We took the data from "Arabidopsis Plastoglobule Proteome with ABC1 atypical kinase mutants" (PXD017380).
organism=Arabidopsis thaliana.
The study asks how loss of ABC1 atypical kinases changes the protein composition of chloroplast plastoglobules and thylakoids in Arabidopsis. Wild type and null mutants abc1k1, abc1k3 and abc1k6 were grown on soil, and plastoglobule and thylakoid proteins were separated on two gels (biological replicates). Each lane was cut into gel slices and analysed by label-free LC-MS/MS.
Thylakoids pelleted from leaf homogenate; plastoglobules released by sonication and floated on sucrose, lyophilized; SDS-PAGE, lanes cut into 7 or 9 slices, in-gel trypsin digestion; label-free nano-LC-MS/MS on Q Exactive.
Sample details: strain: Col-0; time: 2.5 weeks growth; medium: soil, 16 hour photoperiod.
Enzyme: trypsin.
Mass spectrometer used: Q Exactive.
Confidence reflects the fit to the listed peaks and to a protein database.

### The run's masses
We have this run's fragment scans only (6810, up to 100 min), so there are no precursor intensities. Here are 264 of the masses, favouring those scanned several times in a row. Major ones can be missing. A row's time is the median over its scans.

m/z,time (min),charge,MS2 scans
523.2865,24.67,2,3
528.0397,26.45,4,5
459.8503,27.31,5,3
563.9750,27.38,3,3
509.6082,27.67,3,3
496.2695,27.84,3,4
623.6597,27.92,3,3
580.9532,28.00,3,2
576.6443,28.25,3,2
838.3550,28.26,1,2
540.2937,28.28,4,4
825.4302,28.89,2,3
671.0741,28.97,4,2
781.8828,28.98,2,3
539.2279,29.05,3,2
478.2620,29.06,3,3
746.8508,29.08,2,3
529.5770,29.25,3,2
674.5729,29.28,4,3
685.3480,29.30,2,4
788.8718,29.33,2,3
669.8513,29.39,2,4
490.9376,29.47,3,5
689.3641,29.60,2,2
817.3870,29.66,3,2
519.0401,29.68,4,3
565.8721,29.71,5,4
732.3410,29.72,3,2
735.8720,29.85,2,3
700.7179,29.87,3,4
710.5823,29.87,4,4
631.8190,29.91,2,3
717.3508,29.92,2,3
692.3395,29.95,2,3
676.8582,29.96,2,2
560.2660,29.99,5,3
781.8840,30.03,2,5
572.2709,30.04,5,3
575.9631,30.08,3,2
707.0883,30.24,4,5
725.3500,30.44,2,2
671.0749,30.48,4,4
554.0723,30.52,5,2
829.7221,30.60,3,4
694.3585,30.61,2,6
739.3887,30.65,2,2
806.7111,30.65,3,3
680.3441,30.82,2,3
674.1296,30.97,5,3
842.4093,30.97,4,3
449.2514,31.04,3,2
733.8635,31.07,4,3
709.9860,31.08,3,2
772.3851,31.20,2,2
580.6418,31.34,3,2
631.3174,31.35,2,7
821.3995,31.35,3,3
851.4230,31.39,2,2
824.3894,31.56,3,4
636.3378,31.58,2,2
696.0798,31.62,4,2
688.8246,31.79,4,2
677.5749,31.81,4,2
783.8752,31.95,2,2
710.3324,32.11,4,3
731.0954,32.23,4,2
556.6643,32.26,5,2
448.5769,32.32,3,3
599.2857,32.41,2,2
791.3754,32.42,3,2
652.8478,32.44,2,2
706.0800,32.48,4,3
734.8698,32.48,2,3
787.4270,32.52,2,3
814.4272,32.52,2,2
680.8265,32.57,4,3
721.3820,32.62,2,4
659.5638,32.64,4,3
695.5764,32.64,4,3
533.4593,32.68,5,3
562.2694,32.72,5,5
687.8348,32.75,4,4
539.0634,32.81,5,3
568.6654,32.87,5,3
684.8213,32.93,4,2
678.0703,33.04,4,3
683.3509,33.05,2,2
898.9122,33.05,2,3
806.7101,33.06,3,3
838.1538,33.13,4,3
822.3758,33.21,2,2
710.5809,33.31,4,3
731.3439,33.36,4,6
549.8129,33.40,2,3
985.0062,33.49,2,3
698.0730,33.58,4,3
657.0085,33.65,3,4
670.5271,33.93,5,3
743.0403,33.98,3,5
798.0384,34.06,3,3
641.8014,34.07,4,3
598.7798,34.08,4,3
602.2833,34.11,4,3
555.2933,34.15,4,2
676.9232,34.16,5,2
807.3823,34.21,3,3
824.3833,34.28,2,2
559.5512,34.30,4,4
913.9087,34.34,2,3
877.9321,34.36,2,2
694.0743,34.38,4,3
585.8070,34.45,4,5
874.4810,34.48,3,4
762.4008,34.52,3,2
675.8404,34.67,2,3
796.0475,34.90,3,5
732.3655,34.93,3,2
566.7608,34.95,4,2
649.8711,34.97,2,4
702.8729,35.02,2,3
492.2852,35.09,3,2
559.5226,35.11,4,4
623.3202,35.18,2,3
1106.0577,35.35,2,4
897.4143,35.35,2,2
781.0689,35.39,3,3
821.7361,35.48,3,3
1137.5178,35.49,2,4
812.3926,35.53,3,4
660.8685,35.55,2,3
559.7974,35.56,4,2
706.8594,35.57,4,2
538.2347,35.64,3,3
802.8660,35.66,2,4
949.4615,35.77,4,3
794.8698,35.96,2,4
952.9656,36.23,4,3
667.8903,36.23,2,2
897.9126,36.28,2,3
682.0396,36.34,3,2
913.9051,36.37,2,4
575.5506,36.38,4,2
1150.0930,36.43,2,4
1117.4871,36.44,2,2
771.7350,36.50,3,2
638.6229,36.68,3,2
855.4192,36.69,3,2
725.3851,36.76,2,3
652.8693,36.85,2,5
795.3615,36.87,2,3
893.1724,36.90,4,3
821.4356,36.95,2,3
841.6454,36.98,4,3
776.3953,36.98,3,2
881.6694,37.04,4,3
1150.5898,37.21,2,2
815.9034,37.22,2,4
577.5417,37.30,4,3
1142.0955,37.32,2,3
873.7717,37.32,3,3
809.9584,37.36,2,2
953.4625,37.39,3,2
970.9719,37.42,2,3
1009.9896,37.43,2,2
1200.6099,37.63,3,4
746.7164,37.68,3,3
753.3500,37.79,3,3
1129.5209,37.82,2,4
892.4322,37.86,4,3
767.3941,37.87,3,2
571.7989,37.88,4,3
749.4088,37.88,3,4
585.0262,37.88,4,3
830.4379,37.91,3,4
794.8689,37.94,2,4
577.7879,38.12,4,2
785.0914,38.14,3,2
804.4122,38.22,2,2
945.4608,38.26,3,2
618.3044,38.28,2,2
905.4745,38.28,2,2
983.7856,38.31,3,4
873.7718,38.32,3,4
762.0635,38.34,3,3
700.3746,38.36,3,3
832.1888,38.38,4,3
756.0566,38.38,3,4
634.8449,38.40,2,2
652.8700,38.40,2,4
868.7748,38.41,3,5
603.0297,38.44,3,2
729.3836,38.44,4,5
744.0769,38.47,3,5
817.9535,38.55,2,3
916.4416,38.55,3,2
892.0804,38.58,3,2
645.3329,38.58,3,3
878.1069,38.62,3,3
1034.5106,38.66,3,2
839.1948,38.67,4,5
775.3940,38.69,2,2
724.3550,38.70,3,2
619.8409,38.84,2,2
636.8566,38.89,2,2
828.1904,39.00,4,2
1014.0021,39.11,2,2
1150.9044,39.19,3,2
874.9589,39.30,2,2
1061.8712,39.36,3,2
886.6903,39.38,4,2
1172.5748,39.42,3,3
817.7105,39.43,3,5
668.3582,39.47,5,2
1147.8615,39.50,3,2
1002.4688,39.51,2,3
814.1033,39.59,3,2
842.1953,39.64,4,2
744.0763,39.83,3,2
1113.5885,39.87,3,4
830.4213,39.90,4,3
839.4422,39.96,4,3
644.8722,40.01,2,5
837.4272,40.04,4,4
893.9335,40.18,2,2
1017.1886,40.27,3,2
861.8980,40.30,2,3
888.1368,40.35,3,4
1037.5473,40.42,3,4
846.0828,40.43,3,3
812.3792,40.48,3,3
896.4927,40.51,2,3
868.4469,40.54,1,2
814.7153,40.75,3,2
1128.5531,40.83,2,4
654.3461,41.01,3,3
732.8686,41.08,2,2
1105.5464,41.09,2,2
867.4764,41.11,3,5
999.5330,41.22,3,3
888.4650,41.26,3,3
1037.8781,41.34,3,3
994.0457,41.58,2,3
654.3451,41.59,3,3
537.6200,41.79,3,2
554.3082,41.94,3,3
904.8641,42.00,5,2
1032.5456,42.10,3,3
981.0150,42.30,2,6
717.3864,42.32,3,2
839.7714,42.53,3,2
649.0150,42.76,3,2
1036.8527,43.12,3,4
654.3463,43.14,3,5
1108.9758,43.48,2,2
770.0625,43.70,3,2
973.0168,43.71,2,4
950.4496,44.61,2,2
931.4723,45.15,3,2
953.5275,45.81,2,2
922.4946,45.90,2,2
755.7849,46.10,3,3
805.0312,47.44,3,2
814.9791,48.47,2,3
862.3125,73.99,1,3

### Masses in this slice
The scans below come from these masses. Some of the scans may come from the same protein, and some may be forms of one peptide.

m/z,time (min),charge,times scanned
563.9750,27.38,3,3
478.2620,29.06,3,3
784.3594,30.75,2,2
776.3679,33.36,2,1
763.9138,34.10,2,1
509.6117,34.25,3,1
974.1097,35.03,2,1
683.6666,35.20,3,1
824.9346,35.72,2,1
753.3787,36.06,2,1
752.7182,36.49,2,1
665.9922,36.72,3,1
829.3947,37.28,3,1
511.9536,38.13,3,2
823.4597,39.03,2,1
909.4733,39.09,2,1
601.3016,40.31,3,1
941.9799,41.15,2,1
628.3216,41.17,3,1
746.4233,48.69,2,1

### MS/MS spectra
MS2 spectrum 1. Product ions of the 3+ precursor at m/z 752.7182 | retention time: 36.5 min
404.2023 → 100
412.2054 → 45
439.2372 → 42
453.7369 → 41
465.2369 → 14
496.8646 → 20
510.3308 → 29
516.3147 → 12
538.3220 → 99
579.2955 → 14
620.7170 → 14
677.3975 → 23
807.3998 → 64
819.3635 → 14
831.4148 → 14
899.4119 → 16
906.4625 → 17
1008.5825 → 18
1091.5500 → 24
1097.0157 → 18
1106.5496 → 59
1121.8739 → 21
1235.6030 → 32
Top hit: unassigned

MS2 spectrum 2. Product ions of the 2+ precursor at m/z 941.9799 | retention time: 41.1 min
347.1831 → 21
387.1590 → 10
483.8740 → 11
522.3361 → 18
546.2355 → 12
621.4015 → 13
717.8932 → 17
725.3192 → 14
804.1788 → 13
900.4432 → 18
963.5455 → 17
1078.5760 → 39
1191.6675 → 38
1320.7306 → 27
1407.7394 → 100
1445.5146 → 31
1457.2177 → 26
Top hit: GAFAESEIDNLDVYVLK
Confidence: 90%
What each peak is: y4 522.3361; y5 621.4015; y8 963.5455; y9 1078.5760; y10 1191.6675; y11 1320.7306; y12 1407.7394

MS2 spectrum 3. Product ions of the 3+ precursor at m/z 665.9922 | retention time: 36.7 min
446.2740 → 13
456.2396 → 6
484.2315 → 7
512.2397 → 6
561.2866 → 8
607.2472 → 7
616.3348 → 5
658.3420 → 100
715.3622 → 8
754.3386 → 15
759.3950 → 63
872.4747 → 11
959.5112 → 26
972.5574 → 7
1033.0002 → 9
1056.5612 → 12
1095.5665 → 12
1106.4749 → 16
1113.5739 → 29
Top hit: YIDTNFEGPSLTPDGLEK
Confidence: 90%
What each peak is: y5 561.2866; y6 658.3420; y7 759.3950; y8 872.4747; y9 959.5112; y10 1056.5612; y11 1113.5739; b6 754.3386; y11-H2O 1095.5665; b10-H2O 1106.4749; int(PDGLE) 512.2397

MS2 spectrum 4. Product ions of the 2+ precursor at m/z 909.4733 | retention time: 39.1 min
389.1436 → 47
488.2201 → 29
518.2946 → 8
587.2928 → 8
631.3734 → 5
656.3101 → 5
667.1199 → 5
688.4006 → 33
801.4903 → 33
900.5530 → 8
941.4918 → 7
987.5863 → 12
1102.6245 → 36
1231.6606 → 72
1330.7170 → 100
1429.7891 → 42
Top hit: DC[Carbamidomethyl]LVVEDSVIGLQAATK
Confidence: 99%
What each peak is: y5 518.2946; y6 631.3734; y7 688.4006; y8 801.4903; y9 900.5530; y10 987.5863; y11 1102.6245; y12 1231.6606; y13 1330.7170; y14 1429.7891; b3 389.1436; b4 488.2201; b5 587.2928

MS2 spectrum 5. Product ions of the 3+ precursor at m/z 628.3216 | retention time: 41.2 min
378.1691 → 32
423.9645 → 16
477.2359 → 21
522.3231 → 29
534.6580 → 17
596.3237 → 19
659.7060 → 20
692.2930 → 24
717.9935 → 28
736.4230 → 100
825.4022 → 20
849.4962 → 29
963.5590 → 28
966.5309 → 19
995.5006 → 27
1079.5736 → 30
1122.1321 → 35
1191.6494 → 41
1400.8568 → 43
The same neutral mass as scan 2, at another charge and at about the same time. Shared peaks include scan 2's y4, y8 and y10.
Top hit: GAFAESEIDNLDVYVLK
Confidence: 90%
What each peak is: y4 522.3231; y6 736.4230; y7 849.4962; y8 963.5590; y10 1191.6494; y10 2+ 596.3237; b7 692.2930

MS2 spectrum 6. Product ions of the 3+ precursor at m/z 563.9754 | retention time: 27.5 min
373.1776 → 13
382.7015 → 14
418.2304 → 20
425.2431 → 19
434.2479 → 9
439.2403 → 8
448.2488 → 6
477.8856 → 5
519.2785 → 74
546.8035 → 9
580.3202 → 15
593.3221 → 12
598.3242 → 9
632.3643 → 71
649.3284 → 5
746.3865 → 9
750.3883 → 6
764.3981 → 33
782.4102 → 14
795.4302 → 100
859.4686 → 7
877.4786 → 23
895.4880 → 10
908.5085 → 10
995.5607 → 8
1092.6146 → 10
Top hit: EKKPDPSIYITAAEK
Confidence: 99%
What each peak is: y4 418.2304; y5 519.2785; y6 632.3643; y7 795.4302; y8 908.5085; y9 995.5607; y10 1092.6146; y10 2+ 546.8035; b5 598.3242; b7 782.4102; b8 895.4880; b8 2+ 448.2488; b5-H2O 580.3202; b7-H2O 764.3981; b7-H2O 2+ 382.7015; b8-H2O 877.4786; b8-H2O 2+ 439.2403

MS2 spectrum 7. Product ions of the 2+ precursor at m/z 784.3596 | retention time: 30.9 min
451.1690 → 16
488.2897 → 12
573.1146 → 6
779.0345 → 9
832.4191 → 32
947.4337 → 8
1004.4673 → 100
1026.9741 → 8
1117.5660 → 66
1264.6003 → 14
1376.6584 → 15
Top hit: TMAM[Oxidation]IGDGATDLEAR
Confidence: 75%
Not ruled out: TM[Oxidation]AMIGDGATDLEAR - 10%
Too few site-determining ions to place the modification firmly.
What each peak is, taking the likeliest candidate: y4 488.2897; y8 832.4191; y9 947.4337; y10 1004.4673; y11 1117.5660; y12 1264.6003; b4 451.1690

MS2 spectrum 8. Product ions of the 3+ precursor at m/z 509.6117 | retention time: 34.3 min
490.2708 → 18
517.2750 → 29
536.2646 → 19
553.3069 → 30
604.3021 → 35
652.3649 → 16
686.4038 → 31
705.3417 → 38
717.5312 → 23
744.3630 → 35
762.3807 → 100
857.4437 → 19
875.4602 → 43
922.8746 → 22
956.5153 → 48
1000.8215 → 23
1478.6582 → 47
Top hit: ELNPVVLGTSNDLR
Confidence: 90%
What each peak is: y4 517.2750; y5 604.3021; y6 705.3417; y7 762.3807; y8 875.4602; b5 553.3069; b6 652.3649; y7-H2O 744.3630; y8-H2O 857.4437; y9-H2O 956.5153; b5-NH3 536.2646

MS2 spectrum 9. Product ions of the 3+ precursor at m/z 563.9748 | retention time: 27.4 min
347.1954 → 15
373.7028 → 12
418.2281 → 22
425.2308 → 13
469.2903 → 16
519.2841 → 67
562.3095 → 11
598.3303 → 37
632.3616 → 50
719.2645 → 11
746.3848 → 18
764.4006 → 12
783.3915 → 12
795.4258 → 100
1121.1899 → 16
The same precursor as scan 6 and at about the same time. Shared peaks include scan 6's b5, y4, y5, y6 and y7.
Top hit: EKKPDPSIYITAAEK
Confidence: 90%
What each peak is: y3 347.1954; y4 418.2281; y5 519.2841; y6 632.3616; y7 795.4258; b5 598.3303; b7-H2O 764.4006

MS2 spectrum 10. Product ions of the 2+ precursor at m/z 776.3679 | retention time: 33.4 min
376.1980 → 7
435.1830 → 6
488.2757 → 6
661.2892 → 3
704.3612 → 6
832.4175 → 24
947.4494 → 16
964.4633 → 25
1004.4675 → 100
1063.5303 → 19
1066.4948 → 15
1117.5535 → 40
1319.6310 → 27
Top hit: TMAMIGDGATDLEAR
Confidence: 90%
What each peak is: y6 704.3612; y8 832.4175; y9 947.4494; y10 1004.4675; y11 1117.5535; y13 1319.6310

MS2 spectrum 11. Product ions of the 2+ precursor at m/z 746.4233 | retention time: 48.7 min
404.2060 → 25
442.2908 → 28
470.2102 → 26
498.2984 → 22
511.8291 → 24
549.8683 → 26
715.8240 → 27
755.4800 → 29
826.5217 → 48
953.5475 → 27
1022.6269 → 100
Top hit: [Gln->pyro-Glu]-QMINPVASILGIPR
Confidence: 60%
What each peak is: y7 755.4800; y8 826.5217; y10 1022.6269; y10 2+ 511.8291; b4 470.2102

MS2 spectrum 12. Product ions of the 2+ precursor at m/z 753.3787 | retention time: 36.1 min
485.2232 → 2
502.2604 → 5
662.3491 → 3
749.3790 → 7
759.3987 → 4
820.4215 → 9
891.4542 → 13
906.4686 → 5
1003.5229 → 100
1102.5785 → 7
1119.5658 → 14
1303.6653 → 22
Top hit: AMGGSVPFEEALAAR
Confidence: 90%
What each peak is: y7 759.3987; y8 906.4686; y9 1003.5229; y9 2+ 502.2604; y10 1102.5785; y13 1303.6653; b6-H2O 485.2232

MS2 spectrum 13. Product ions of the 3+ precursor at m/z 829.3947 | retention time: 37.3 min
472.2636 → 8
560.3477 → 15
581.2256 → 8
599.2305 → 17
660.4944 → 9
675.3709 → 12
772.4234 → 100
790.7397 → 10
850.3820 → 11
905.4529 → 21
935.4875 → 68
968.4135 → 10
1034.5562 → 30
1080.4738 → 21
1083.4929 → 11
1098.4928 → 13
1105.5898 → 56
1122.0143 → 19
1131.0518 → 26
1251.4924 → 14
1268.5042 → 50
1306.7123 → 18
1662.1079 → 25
Top hit: TSSTSDQNFNDAIAVYPDLSNVK
Confidence: 90%
What each peak is: y5 560.3477; y6 675.3709; y7 772.4234; y8 935.4875; y9 1034.5562; y10 1105.5898; b9 968.4135; b12 1268.5042; b12-NH3 1251.4924

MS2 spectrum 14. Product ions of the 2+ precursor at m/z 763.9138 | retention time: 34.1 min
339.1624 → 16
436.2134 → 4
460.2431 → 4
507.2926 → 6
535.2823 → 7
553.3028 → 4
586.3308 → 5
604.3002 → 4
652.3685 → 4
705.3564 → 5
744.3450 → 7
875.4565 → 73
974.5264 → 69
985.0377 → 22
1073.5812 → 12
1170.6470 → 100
Same neutral mass as scan 8, in a different charge state and at about the same time. Shared peaks include scan 8's b5, b6, y5, y6 and y8.
Top hit: ELNPVVLGTSNDLR
Confidence: 90%
What each peak is: y5 604.3002; y6 705.3564; y8 875.4565; y9 974.5264; y10 1073.5812; y11 1170.6470; b5 553.3028; b6 652.3685; b3-H2O 339.1624; b4-H2O 436.2134; b5-H2O 535.2823

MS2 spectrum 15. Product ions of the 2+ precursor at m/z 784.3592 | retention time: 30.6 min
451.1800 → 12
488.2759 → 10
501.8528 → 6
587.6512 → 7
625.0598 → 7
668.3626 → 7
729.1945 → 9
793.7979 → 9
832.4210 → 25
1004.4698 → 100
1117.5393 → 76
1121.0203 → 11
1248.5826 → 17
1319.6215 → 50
Compared with scan 10, this peptide measures about 15.98 Da heavier. The peaks in common include that scan's y8, y10, y11 and y13.
Top hit: TM[Oxidation]AMIGDGATDLEAR
Confidence: 90%
What each peak is: y4 488.2759; y8 832.4210; y10 1004.4698; y11 1117.5393; y12 1248.5826; y13 1319.6215

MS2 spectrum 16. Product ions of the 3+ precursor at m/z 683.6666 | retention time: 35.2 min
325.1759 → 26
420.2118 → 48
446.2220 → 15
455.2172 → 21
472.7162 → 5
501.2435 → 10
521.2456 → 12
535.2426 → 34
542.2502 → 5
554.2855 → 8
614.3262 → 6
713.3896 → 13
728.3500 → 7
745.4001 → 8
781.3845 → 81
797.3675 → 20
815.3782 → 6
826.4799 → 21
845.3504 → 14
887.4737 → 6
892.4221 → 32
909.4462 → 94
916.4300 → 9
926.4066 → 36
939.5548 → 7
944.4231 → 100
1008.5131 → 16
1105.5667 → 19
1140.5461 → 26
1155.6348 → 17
Top hit: VPELDSSSEPVQVFDGSTR
Confidence: 95%
What each peak is: y5 535.2426; y7 781.3845; y8 909.4462; y9 1008.5131; y10 1105.5667; b5 554.2855; b7 728.3500; b8 815.3782; b9 944.4231; b11 1140.5461; y8-NH3 892.4221; y8-H2O 2+ 446.2220; b8-H2O 797.3675; b9-H2O 926.4066; a9 916.4300; int(PELD) 455.2172; int(PELDS) 542.2502

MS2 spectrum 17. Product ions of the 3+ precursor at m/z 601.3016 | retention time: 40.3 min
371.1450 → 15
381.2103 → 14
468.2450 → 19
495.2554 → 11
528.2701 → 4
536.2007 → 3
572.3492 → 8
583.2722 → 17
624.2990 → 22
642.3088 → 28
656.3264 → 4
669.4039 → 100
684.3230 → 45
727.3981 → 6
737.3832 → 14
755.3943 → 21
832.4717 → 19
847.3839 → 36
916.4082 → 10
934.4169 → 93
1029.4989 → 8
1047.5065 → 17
Top hit: QVVADELLSYTDSFSK
Confidence: 99%
What each peak is: y3 381.2103; y4 468.2450; y5 583.2722; y6 684.3230; y7 847.3839; y8 934.4169; y9 1047.5065; b6 642.3088; b7 755.3943; y8-H2O 916.4082; y9-H2O 1029.4989; b5-H2O 495.2554; b6-H2O 624.2990; b7-H2O 737.3832; a7 727.3981

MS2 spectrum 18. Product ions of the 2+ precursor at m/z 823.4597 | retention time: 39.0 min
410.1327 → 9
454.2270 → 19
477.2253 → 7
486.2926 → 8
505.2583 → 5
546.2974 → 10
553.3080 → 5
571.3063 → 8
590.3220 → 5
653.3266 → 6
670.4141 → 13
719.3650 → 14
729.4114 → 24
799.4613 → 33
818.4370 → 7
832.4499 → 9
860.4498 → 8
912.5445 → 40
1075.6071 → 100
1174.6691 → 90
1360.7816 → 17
Top hit: TSPSVVYIEAIELPK
Confidence: 99%
What each peak is: y4 486.2926; y6 670.4141; y7 799.4613; y8 912.5445; y9 1075.6071; y10 1174.6691; y12 1360.7816; y13 2+ 729.4114; b6 571.3063; b5-H2O 454.2270; b6-H2O 553.3080

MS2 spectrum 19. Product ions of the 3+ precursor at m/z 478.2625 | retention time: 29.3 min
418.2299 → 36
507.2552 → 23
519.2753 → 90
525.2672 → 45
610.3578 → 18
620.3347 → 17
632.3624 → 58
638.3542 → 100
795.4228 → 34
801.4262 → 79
Against scan 9, this peptide measures about 257.14 Da lighter. Recurring here: that scan's y4, y5, y6 and y7.
Top hit: KPDPSIYITAAEK
Confidence: 90%
What each peak is: y4 418.2299; y5 519.2753; y6 632.3624; y7 795.4228; b5 525.2672; b6 638.3542; b7 801.4262; b5-H2O 507.2552; b6-H2O 620.3347; a6 610.3578

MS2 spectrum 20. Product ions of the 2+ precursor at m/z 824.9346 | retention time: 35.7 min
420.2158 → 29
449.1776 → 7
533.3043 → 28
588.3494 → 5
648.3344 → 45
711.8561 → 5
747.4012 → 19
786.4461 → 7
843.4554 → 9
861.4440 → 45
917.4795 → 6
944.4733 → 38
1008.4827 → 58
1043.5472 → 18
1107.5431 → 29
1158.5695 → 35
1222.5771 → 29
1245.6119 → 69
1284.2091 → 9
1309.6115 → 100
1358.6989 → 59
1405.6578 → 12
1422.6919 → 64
Top hit: LILSDVM[Oxidation]NVDITSGR
Confidence: 99%
What each peak is: y4 420.2158; y5 533.3043; y6 648.3344; y7 747.4012; y8 861.4440; y9 1008.4827; y10 1107.5431; y11 1222.5771; y12 1309.6115; y13 1422.6919; y13 2+ 711.8561; y10-CH4SO 1043.5472; y12-CH4SO 1245.6119; y13-CH4SO 1358.6989; y13-NH3 1405.6578

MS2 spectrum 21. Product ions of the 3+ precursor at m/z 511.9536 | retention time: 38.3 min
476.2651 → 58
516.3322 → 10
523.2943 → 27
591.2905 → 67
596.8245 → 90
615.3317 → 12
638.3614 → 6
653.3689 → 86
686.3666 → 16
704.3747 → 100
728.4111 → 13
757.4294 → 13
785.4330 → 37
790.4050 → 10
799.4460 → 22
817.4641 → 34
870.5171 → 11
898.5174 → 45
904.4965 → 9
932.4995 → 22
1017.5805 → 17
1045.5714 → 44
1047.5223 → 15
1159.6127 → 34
Top hit: no reliable match

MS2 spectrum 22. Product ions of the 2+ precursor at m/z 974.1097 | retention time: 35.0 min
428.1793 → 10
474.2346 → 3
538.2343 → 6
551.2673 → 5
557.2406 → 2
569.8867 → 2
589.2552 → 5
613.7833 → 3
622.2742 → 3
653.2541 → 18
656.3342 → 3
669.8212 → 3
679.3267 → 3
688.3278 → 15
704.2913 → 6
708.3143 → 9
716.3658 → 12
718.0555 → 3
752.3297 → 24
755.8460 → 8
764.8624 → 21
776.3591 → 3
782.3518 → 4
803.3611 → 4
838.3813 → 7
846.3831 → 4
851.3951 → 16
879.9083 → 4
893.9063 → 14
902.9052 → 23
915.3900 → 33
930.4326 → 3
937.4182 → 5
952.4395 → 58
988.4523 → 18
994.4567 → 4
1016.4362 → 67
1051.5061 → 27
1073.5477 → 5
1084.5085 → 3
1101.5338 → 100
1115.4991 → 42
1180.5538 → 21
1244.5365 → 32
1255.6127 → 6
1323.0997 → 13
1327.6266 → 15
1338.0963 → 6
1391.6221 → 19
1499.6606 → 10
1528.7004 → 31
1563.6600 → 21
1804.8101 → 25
Top hit: no peptide assigned

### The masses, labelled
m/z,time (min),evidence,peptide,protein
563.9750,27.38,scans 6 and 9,EKKPDPSIYITAAEK,At4g39970
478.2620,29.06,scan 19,KPDPSIYITAAEK,At4g39970
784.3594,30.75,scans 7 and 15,TM[Oxidation]AMIGDGATDLEAR,PSP
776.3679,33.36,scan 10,TMAMIGDGATDLEAR,PSP
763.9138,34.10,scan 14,ELNPVVLGTSNDLR,DEGP5
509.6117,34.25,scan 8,ELNPVVLGTSNDLR,DEGP5
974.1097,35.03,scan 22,unlabelled,-
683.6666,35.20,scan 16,VPELDSSSEPVQVFDGSTR,GSTL2
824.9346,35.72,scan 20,LILSDVM[Oxidation]NVDITSGR,GSTL2
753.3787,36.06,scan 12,AMGGSVPFEEALAAR,PSP
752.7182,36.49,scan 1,unlabelled,-
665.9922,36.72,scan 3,YIDTNFEGPSLTPDGLEK,GSTL2
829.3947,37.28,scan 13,TSSTSDQNFNDAIAVYPDLSNVK,At4g39970
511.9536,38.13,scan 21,unlabelled,-
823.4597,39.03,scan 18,TSPSVVYIEAIELPK,DEGP5
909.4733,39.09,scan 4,DC[Carbamidomethyl]LVVEDSVIGLQAATK,At4g39970
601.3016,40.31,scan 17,QVVADELLSYTDSFSK,GSTL2
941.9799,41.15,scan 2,GAFAESEIDNLDVYVLK,PAB
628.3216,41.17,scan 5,GAFAESEIDNLDVYVLK,PAB
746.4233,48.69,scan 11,[Gln->pyro-Glu]-QMINPVASILGIPR (uncertain),"PSP, if the peptide is right"

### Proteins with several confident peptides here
- Scans 3, 16, 17 and 20: 4 peptides of Glutathione S-transferase L2, chloroplastic (GSTL2, Q9M2W2). These scans cover residues 64-82, 151-184 and 238-252 of its 292 residues.
- Scans 4, 6, 9, 13 and 19: 4 peptides of Haloacid dehalogenase-like hydrolase domain-containing protein At4g39970 (At4g39970, Q680K2). These scans cover residues 232-246, 253-269 and 279-301 of its 316 residues.
- Scans 7, 10, 12 and 15: 2 peptides of Phosphoserine phosphatase, chloroplastic (PSP, O82796). These scans cover residues 120-134 and 242-256 of its 295 residues. Scan 11 may belong here too.
- Scans 8, 14 and 18: 2 peptides of Protease Do-like 5, chloroplastic (DEGP5, Q9SEL7). These scans cover residues 98-112 and 200-213 of its 323 residues.